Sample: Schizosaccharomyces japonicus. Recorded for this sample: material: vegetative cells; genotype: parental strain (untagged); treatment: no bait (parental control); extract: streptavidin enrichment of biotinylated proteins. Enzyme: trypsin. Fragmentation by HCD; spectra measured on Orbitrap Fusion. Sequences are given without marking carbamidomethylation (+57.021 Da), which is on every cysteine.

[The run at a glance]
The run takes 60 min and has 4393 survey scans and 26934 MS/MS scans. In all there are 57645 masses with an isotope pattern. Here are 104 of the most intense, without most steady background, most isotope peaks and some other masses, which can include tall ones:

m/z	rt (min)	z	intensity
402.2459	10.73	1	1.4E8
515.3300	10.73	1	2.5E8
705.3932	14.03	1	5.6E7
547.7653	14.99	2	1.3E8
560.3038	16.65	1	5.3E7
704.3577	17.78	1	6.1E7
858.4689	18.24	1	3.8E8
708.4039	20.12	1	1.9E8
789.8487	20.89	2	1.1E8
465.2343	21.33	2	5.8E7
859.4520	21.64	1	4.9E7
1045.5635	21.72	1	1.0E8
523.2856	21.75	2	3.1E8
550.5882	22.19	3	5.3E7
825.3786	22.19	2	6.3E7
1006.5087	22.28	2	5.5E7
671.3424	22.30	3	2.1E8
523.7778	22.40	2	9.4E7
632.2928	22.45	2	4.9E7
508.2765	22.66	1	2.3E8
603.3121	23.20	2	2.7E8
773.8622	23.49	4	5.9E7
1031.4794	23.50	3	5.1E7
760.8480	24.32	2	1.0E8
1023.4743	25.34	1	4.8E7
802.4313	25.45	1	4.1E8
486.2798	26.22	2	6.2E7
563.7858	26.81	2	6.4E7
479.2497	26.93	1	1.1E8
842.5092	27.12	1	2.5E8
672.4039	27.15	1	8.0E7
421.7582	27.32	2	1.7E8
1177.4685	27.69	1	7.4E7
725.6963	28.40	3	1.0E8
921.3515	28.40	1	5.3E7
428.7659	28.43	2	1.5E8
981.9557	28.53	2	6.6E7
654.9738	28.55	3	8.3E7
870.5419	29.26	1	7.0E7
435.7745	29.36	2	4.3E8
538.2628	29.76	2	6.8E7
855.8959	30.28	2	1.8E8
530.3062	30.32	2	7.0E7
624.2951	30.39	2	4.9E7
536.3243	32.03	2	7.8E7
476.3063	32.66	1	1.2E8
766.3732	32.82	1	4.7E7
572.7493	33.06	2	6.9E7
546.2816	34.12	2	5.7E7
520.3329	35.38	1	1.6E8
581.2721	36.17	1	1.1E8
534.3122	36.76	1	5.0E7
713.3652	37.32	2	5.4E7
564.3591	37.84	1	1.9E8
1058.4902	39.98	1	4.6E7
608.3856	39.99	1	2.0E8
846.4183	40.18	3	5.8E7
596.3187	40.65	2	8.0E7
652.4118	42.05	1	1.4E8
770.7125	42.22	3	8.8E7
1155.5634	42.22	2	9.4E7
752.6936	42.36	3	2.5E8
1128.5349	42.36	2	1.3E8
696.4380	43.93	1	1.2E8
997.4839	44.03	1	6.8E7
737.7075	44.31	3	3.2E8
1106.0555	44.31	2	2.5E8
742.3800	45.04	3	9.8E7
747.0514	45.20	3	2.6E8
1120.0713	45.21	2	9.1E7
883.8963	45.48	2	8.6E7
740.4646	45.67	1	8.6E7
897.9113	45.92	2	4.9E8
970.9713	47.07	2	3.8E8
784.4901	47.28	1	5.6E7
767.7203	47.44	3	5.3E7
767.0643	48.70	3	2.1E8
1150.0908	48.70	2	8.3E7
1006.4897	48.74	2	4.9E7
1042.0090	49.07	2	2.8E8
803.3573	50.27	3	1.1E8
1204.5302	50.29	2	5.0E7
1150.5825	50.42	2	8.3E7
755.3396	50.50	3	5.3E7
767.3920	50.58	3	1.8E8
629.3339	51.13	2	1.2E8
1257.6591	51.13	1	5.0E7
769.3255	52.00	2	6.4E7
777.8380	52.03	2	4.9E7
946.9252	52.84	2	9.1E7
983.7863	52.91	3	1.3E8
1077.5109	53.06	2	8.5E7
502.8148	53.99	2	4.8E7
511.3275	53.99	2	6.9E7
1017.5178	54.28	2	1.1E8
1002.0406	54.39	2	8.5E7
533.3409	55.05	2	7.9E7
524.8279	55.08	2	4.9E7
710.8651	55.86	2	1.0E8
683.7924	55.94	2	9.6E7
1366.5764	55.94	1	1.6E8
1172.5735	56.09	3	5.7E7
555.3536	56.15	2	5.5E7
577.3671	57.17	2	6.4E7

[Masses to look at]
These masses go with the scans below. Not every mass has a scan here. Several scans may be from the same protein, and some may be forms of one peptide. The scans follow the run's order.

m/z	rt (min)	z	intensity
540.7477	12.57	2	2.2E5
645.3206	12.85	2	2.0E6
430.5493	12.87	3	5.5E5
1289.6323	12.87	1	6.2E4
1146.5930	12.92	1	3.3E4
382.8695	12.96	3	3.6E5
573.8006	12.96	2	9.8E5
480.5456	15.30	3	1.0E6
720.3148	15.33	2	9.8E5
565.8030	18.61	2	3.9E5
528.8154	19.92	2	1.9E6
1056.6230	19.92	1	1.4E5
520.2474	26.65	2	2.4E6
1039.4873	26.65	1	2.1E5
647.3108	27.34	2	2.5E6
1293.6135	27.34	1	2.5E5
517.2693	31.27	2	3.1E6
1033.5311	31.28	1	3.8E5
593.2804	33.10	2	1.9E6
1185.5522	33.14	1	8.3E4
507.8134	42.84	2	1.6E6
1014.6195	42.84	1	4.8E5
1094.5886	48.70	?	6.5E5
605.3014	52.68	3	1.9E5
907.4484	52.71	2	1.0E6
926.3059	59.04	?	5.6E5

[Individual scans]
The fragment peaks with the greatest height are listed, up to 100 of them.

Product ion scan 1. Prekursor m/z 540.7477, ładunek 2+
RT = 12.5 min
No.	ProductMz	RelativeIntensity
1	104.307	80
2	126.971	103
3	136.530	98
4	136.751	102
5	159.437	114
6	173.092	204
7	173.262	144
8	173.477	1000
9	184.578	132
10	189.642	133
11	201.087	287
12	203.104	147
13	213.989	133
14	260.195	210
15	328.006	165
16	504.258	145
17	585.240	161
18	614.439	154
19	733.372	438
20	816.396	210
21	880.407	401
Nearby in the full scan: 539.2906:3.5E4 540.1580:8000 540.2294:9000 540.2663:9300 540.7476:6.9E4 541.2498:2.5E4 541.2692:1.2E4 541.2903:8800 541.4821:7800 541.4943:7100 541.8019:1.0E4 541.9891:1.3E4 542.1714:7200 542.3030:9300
Peptide call: AEM[Oxidation]TQEDLK
Est. probability: 0.99
From: Elongation factor 2 (eft2b, B6JXX7)
Assignments: 173.09: a2 | 201.09: b2 | 260.20: y2 | 733.37: y6 | 880.41: y7

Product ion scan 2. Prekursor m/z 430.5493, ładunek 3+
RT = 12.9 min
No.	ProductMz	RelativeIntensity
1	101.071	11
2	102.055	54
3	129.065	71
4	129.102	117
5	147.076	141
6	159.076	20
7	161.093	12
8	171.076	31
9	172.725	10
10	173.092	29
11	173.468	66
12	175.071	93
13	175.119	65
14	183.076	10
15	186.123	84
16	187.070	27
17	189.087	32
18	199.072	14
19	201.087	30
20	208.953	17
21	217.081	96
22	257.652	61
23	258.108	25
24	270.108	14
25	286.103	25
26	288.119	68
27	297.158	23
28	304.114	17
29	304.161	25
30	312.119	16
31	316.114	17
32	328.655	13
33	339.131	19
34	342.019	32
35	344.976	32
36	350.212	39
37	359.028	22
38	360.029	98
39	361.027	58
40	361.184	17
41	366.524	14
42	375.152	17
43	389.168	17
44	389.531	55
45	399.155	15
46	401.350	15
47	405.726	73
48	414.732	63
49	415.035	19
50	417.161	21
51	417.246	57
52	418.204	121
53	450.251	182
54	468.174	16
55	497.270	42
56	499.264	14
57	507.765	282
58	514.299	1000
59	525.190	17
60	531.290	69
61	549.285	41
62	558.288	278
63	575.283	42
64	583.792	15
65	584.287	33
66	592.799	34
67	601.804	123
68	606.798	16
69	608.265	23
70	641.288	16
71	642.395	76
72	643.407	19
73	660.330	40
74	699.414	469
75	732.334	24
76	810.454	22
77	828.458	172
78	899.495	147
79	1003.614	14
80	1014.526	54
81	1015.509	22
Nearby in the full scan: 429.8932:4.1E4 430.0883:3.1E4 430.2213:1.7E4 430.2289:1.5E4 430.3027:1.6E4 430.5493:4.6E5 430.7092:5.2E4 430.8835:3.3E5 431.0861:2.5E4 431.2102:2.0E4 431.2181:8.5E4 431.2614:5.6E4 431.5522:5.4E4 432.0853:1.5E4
Peptide call: SSTDAEGKPLER
Est. probability: 0.99
From: Elongation factor 2 (eft2b, B6JXX7)
Assignments: 102.06: Imm-E | 147.08: a2 | 159.08: DA-CO internal | 161.09: ST-CO internal | 171.08: ST-H2O internal | 173.09: AE-CO internal | 175.07: b2 | 175.12: y1 | 183.08: AE-H2O internal | 186.12: GK internal | 187.07: DA internal | 189.09: ST internal | 199.07: TD-H2O internal | 201.09: AE internal | 217.08: TD internal | 257.65: y4²⁺ | 258.11: b3-H2O | 270.11: TDA-H2O internal | 286.10: STD-H2O internal | 288.12: TDA internal | 304.11: STD internal | 304.16: y2 | 316.11: DAE internal | 350.21: y6²⁺ | 375.15: STDA internal | 405.73: y7-H2O²⁺ | 414.73: y7²⁺ | 417.16: TDAE internal | 417.25: y3 | 450.25: y8²⁺ | 497.27: y4-NH3 | 507.77: y9²⁺ | 514.30: y4 | 549.29: y10-H2O²⁺ | 558.29: y10²⁺ | 592.80: y11-H2O²⁺ | 601.80: y11²⁺ | 642.40: y5 | 699.41: y6 | 810.45: y7-H2O | 828.46: y7 | 899.50: y8 | 1014.53: y9

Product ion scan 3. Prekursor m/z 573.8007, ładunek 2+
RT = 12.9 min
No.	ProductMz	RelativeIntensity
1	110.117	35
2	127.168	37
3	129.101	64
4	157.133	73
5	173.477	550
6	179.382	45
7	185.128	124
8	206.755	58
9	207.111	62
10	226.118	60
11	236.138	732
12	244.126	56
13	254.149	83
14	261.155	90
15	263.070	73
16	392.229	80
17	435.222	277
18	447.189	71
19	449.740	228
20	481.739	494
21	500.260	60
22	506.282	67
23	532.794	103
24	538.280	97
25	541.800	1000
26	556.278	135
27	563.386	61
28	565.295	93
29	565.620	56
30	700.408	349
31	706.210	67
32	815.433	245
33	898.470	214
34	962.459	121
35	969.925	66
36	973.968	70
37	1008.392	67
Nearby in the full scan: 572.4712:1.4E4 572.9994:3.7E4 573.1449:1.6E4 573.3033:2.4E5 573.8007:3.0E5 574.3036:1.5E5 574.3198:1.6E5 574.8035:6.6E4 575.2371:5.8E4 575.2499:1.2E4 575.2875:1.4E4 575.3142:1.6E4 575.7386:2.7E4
Peptide call: ALM[Oxidation]DKPSNVR
Est. probability: 0.90
From: Elongation factor 2 (eft2b, B6JXX7)
Assignments: 157.13: a2 | 185.13: b2 | 447.19: b4 | 449.74: y8-CH4SO²⁺ | 481.74: y8²⁺ | 506.28: y9-CH4SO²⁺ | 538.28: y9²⁺ | 541.80: p-CH4SO²⁺ | 700.41: y6 | 815.43: y7 | 898.47: y8-CH4SO

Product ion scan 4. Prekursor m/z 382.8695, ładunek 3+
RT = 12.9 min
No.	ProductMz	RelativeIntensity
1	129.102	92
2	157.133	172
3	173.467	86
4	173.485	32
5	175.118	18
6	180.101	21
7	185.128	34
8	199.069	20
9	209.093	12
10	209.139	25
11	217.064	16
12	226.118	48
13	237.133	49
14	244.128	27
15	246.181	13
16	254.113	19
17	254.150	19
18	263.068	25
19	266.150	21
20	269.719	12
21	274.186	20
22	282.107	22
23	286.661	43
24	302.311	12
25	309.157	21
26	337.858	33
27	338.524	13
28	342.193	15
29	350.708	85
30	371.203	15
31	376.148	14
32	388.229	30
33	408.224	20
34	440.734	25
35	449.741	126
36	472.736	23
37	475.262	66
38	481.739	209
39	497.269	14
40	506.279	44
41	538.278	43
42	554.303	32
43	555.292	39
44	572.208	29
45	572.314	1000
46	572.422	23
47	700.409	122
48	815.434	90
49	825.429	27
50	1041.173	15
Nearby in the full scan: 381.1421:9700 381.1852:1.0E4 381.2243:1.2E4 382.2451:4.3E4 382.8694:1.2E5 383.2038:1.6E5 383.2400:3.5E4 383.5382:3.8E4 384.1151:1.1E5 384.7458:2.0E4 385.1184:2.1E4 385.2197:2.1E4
The same neutral mass as scan 3, in a different charge state and at about the same time. Recurring here: scan 3's b2, y6, y7, y8²⁺ and y9²⁺.
Peptide call: ALM[Oxidation]DKPSNVR
Est. probability: 0.99
From: Elongation factor 2 (eft2b, B6JXX7)
Assignments: 157.13: a2 | 175.12: y1 | 185.13: b2 | 244.13: DK internal | 263.07: M[Oxidation]D internal | 274.19: y2 | 286.66: y5²⁺ | 342.19: y6-NH3²⁺ | 350.71: y6²⁺ | 371.20: y3-NH3 | 388.23: y3 | 408.22: y7²⁺ | 449.74: y8-CH4SO²⁺ | 472.74: y8-H2O²⁺ | 475.26: y4 | 481.74: y8²⁺ | 506.28: y9-CH4SO²⁺ | 538.28: y9²⁺ | 554.30: y5-H2O | 555.29: y5-NH3 | 572.31: y5 | 700.41: y6 | 815.43: y7

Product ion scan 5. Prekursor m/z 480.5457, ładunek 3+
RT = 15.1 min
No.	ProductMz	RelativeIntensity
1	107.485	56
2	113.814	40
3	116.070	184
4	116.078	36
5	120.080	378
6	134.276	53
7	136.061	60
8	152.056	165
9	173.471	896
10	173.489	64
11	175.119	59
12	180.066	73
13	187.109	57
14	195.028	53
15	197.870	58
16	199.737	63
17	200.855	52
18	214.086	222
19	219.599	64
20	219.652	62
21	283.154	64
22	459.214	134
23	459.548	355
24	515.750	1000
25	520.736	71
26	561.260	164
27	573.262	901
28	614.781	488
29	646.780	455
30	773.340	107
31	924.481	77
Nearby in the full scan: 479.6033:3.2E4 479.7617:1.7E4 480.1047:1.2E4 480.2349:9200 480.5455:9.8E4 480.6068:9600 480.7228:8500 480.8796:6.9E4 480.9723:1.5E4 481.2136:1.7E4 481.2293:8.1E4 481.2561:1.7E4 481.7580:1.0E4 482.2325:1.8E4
Peptide call: FM[Oxidation]DTRPDEQER
Est. probability: 0.99
From: Elongation factor 2 (eft2b, B6JXX7)
Assignments: 120.08: Imm-F | 175.12: y1 | 459.21: p-CH4SO³⁺ | 515.75: y8²⁺ | 561.26: y4 | 573.26: y9²⁺ | 614.78: y10-CH4SO²⁺ | 646.78: y10²⁺ | 773.34: y6

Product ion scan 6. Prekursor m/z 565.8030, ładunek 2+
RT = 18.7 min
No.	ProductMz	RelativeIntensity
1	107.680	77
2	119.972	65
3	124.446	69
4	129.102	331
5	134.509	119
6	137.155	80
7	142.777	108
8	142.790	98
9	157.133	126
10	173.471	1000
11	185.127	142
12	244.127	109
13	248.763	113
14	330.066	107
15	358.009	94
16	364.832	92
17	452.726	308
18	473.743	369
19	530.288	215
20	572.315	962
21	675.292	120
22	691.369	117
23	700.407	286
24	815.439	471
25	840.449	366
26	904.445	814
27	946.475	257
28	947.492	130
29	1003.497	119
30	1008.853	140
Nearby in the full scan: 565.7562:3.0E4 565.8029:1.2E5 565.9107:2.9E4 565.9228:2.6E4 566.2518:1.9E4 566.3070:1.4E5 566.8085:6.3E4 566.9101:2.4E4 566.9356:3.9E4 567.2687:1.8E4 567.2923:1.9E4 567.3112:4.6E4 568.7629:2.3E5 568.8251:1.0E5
Compared with scan 4, the neutral mass is about 16.00 Da lighter. The peaks in common include scan 4's b2, y5, y6 and y7. Moved by the same mass, divided by the ion's charge: scan 4's y8²⁺ to 473.74, y9²⁺ to 530.29.
Peptide call: ALMDKPSNVR
Est. probability: 0.99
From: Elongation factor 2 (eft2b, B6JXX7)
Assignments: 157.13: a2 | 185.13: b2 | 473.74: y8²⁺ | 530.29: y9²⁺ | 572.32: y5 | 700.41: y6 | 815.44: y7 | 946.48: y8

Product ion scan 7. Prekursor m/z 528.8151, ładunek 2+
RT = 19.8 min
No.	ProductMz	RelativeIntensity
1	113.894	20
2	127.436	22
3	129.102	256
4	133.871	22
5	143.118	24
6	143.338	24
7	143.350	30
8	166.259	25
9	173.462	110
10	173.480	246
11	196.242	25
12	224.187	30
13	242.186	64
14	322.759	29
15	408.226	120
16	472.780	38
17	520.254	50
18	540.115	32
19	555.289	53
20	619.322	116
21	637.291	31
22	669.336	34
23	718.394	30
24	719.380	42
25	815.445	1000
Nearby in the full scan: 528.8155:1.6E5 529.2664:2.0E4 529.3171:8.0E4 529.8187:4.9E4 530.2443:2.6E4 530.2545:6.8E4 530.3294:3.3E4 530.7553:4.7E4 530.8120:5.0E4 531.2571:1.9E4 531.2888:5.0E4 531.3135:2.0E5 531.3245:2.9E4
Peptide call: IKPVVCVNK
Est. probability: 0.99
From: Elongation factor 2 (eft2b, B6JXX7)
Assignments: 129.10: y1-H2O | 242.19: b2 | 408.23: y7²⁺ | 520.25: y4 | 619.32: y5 | 669.34: PVVCVN internal | 718.39: y6 | 815.45: y7

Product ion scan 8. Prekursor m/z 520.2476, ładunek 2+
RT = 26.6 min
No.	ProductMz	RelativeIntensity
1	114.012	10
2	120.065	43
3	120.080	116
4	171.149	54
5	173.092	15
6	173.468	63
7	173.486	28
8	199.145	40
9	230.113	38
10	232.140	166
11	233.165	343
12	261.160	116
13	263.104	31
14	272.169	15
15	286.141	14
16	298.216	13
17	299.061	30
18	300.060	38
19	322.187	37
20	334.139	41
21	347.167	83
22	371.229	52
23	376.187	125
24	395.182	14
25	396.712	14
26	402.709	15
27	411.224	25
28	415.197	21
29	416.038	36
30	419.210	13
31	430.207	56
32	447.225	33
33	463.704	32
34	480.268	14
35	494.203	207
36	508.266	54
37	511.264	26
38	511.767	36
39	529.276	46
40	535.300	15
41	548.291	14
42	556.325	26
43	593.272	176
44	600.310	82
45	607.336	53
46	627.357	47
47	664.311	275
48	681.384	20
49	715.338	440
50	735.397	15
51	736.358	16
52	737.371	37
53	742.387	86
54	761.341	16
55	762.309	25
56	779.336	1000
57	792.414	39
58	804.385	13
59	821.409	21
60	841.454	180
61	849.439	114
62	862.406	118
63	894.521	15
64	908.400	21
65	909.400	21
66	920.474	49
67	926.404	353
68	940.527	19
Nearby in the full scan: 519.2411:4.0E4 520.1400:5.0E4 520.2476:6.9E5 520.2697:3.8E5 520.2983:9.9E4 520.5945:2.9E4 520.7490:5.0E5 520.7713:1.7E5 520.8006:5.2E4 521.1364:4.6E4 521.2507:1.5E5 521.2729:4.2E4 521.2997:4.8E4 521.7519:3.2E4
Peptide call: IFDAVM[Oxidation]N[Deamidated]GR
Est. probability: 0.99
From: Elongation factor 2 (eft2b, B6JXX7)
Assignments: 120.08: Imm-F | 232.14: y2 | 233.17: a2 | 261.16: b2 | 263.10: FD internal | 286.14: DAV internal | 334.14: FDA internal | 347.17: y3 | 376.19: b3 | 430.21: y4-CH4SO | 447.23: b4 | 463.70: y8²⁺ | 494.20: y4 | 529.28: y5-CH4SO | 593.27: y5 | 600.31: y6-CH4SO | 664.31: y6 | 715.34: y7-CH4SO | 762.31: y7-NH3 | 779.34: y7 | 862.41: y8-CH4SO | 908.40: y8-H2O | 909.40: y8-H2O+i | 926.40: y8

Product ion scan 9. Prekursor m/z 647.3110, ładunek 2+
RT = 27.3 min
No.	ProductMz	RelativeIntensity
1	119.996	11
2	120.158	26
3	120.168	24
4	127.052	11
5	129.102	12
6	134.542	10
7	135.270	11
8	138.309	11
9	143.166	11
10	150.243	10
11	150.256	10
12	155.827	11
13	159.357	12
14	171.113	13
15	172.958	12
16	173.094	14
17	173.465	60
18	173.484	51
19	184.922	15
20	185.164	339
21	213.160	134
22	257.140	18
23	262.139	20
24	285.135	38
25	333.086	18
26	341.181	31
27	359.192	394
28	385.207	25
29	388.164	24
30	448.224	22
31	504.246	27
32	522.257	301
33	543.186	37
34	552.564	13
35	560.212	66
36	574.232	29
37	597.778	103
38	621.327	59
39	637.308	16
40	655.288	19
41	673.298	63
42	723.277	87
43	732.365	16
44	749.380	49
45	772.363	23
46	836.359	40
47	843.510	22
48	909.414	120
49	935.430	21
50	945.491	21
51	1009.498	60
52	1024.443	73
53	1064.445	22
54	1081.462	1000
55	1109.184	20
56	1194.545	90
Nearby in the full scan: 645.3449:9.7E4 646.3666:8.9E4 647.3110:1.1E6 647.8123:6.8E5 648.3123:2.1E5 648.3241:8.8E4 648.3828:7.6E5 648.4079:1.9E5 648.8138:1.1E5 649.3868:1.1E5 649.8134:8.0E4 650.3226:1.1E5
Peptide call: VLGDCQVYPDK
Est. probability: 0.99
From: Elongation factor 2 (eft2b, B6JXX7)
Assignments: 129.10: y1-H2O | 171.11: LG internal | 185.16: a2 | 213.16: b2 | 262.14: y2 | 333.09: GDC internal | 341.18: y3-H2O | 359.19: y3 | 385.21: b4 | 388.16: CQV internal | 504.25: y4-H2O | 522.26: y4 | 597.78: y10²⁺ | 621.33: y5 | 655.29: b6-H2O | 673.30: b6 | 749.38: y6 | 772.36: b7 | 909.41: y7 | 935.43: b8 | 1024.44: y8 | 1064.45: y9-NH3 | 1081.46: y9 | 1194.55: y10

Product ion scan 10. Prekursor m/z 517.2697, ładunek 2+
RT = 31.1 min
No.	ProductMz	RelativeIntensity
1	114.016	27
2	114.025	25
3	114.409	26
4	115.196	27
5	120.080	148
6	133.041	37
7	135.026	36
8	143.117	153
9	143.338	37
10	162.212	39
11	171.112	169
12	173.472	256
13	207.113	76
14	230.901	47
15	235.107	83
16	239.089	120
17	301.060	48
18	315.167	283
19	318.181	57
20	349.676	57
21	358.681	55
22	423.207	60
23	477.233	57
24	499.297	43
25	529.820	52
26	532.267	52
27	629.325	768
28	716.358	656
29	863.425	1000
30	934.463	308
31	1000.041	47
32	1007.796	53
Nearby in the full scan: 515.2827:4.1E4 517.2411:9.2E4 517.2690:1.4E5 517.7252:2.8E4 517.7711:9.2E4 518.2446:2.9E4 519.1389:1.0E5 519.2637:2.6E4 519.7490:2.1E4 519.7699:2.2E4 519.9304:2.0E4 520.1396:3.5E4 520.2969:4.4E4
Peptide call: VAFSPEEVR
Est. probability: 0.99
From: Elongation factor 2 (eft2b, B6JXX7)
Assignments: 120.08: Imm-F | 143.12: a2 | 171.11: b2 | 207.11: FS-CO internal | 235.11: FS internal | 315.17: y5²⁺ | 318.18: b3 | 349.68: y6-H2O²⁺ | 358.68: y6²⁺ | 423.21: y7-H2O²⁺ | 532.27: y4 | 629.33: y5 | 716.36: y6 | 863.43: y7 | 934.46: y8

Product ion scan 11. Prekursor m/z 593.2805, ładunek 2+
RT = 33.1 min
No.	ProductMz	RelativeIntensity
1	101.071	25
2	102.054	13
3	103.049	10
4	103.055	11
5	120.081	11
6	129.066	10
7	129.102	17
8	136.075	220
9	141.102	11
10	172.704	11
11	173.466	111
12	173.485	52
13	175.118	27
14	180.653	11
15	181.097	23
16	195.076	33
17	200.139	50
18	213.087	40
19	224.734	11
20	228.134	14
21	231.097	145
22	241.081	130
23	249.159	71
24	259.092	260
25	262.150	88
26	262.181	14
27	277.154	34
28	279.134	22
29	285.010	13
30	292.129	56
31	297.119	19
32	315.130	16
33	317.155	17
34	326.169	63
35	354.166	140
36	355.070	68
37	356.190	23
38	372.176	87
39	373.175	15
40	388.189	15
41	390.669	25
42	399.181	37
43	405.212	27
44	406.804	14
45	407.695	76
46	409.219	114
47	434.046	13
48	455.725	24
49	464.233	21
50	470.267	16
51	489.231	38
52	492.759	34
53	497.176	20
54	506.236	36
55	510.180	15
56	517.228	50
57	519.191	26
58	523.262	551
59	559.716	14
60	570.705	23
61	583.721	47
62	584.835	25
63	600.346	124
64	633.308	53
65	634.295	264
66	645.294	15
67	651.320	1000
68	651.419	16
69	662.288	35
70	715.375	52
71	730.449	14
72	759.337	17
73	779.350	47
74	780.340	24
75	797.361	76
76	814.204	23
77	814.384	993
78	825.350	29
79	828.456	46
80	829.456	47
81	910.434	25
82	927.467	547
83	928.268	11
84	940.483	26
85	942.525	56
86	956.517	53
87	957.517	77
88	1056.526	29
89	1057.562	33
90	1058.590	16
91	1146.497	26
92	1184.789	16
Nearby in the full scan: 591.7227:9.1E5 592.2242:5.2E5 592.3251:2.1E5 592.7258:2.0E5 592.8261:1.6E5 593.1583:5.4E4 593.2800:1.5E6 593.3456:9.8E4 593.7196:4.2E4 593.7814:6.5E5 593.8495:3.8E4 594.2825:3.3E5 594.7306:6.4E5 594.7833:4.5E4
Peptide call: EELYQNFSR
Est. probability: 0.99
From: Elongation factor 2 (eft2b, B6JXX7)
Assignments: 101.07: Imm-Q | 102.05: a1 | 120.08: Imm-F | 136.08: Imm-Y | 175.12: y1 | 231.10: a2 | 241.08: b2-H2O | 249.16: LY-CO internal | 259.09: b2 | 262.15: y2 | 277.15: LY internal | 292.13: YQ internal | 317.16: y5-H2O²⁺ | 354.17: b3-H2O | 372.18: b3 | 399.18: y6-NH3²⁺ | 405.21: LYQ internal | 407.70: y6²⁺ | 409.22: y3 | 455.73: y7-NH3²⁺ | 464.23: y7²⁺ | 506.24: y4-NH3 | 517.23: b4-H2O | 523.26: y4 | 633.31: y5-H2O | 634.30: y5-NH3 | 645.29: b5-H2O | 651.32: y5 | 759.34: b6-H2O | 797.36: y6-NH3 | 814.38: y6 | 910.43: y7-NH3 | 927.47: y7

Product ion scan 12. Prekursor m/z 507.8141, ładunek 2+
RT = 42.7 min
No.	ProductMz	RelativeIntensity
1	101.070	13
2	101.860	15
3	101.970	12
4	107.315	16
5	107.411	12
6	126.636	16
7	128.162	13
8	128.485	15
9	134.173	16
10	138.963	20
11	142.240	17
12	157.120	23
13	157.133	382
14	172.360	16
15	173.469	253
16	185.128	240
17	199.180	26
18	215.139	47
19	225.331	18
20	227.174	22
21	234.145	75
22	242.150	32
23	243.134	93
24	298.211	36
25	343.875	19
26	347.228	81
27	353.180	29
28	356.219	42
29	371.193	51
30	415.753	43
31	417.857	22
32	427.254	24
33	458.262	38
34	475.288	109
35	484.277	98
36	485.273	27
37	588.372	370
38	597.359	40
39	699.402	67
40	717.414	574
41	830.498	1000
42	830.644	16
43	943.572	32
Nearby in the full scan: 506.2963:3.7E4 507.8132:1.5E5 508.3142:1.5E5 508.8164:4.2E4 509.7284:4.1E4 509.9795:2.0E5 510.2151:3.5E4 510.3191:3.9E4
Peptide call: ALLELQISK
Est. probability: 0.99
From: Elongation factor 2 (eft2b, B6JXX7)
Assignments: 101.07: Imm-Q | 157.13: a2 | 185.13: b2 | 199.18: LL-CO internal | 215.14: LE-CO internal | 227.17: LL internal | 234.15: y2 | 242.15: LQ internal | 243.13: LE internal | 298.21: b3 | 347.23: y3 | 353.18: ELQ-H2O internal | 356.22: LLE internal | 371.19: ELQ internal | 415.75: y7²⁺ | 427.25: b4 | 458.26: y4-NH3 | 475.29: y4 | 484.28: LELQ internal | 588.37: y5 | 699.40: y6-H2O | 717.41: y6 | 830.50: y7 | 943.57: y8

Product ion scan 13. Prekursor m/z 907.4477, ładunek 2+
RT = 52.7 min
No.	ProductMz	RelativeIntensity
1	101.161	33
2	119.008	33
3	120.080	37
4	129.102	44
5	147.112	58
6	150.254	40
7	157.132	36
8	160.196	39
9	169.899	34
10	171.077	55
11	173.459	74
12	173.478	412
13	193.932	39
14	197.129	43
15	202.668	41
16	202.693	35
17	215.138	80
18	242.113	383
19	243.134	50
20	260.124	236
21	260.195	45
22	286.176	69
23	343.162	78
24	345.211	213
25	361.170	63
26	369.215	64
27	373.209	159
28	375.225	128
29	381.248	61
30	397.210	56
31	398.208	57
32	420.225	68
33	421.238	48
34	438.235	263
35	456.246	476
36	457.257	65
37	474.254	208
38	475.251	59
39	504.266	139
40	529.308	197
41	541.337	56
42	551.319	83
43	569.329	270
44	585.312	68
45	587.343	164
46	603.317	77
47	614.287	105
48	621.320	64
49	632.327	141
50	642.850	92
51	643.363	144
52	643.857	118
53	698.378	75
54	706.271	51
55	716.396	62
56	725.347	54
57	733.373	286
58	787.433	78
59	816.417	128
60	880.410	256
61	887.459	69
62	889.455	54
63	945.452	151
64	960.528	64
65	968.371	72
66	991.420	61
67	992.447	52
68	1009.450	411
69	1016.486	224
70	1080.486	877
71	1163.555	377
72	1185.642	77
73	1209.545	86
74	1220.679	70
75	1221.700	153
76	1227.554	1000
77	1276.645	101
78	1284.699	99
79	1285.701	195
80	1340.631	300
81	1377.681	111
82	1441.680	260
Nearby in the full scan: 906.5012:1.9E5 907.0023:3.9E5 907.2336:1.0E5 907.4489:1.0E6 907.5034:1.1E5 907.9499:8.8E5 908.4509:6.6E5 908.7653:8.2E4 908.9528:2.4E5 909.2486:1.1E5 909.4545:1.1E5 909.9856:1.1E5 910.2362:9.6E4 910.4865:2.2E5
Against scan 1, the neutral mass is about 733.40 Da heavier. The peaks in common include that scan's y2, y6 and y7.
Peptide call: STAITLFAEM[Oxidation]TQEDLK
Est. probability: 0.99
From: Elongation factor 2 (eft2b, B6JXX7)
Assignments: 120.08: Imm-F | 129.10: y1-H2O | 147.11: y1 | 171.08: b2-H2O | 197.13: IT-H2O internal | 215.14: IT internal | 242.11: b3-H2O | 260.12: b3 | 260.20: y2 | 286.18: TAI internal | 345.21: a4 | 373.21: b4 | 375.23: y3 | 456.25: b5-H2O | 474.25: b5 | 504.27: y4 | 569.33: b6-H2O | 587.34: b6 | 614.29: y10²⁺ | 632.33: y5 | 716.40: b7-H2O | 733.37: y6 | 787.43: b8-H2O | 880.41: y7 | 945.45: y8-CH4SO | 1009.45: y8 | 1016.49: y9-CH4SO | 1080.49: y9 | 1163.56: y10-CH4SO | 1209.55: y10-H2O | 1227.55: y10 | 1276.65: y11-CH4SO | 1340.63: y11 | 1377.68: y12-CH4SO | 1441.68: y12

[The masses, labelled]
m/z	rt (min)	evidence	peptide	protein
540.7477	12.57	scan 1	AEM[Oxidation]TQEDLK	eft2b
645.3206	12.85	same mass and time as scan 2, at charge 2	SSTDAEGKPLER	eft2b
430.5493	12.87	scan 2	SSTDAEGKPLER	eft2b
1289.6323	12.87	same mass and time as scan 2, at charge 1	SSTDAEGKPLER	eft2b
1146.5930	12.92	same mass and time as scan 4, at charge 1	ALM[Oxidation]DKPSNVR	eft2b
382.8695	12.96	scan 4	ALM[Oxidation]DKPSNVR	eft2b
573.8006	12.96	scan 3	ALM[Oxidation]DKPSNVR	eft2b
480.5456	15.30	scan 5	FM[Oxidation]DTRPDEQER	eft2b
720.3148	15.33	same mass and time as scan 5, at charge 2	FM[Oxidation]DTRPDEQER	eft2b
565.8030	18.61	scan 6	ALMDKPSNVR	eft2b
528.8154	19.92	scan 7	IKPVVCVNK	eft2b
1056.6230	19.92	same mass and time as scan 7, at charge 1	IKPVVCVNK	eft2b
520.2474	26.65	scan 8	IFDAVM[Oxidation]N[Deamidated]GR	eft2b
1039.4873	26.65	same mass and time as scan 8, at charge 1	IFDAVM[Oxidation]N[Deamidated]GR	eft2b
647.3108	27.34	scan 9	VLGDCQVYPDK	eft2b
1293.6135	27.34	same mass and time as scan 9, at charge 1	VLGDCQVYPDK	eft2b
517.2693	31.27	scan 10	VAFSPEEVR	eft2b
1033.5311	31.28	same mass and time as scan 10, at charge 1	VAFSPEEVR	eft2b
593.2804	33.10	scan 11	EELYQNFSR	eft2b
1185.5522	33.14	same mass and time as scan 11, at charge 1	EELYQNFSR	eft2b
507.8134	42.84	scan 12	ALLELQISK	eft2b
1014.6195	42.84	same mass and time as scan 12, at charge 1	ALLELQISK	eft2b
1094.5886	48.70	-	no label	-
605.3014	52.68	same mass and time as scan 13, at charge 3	STAITLFAEM[Oxidation]TQEDLK	eft2b
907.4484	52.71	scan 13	STAITLFAEM[Oxidation]TQEDLK	eft2b
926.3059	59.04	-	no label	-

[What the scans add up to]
- Scans 1, 2, 3, 4, 5, 6, 7, 8, 9, 10, 11, 12 and 13: 11 peptides of Elongation factor 2 (eft2b, B6JXX7). These scans cover residues 2-20, 56-66, 72-87, 151-159, 163-180, 196-206, 260-271 and 284-292 of its 842 residues.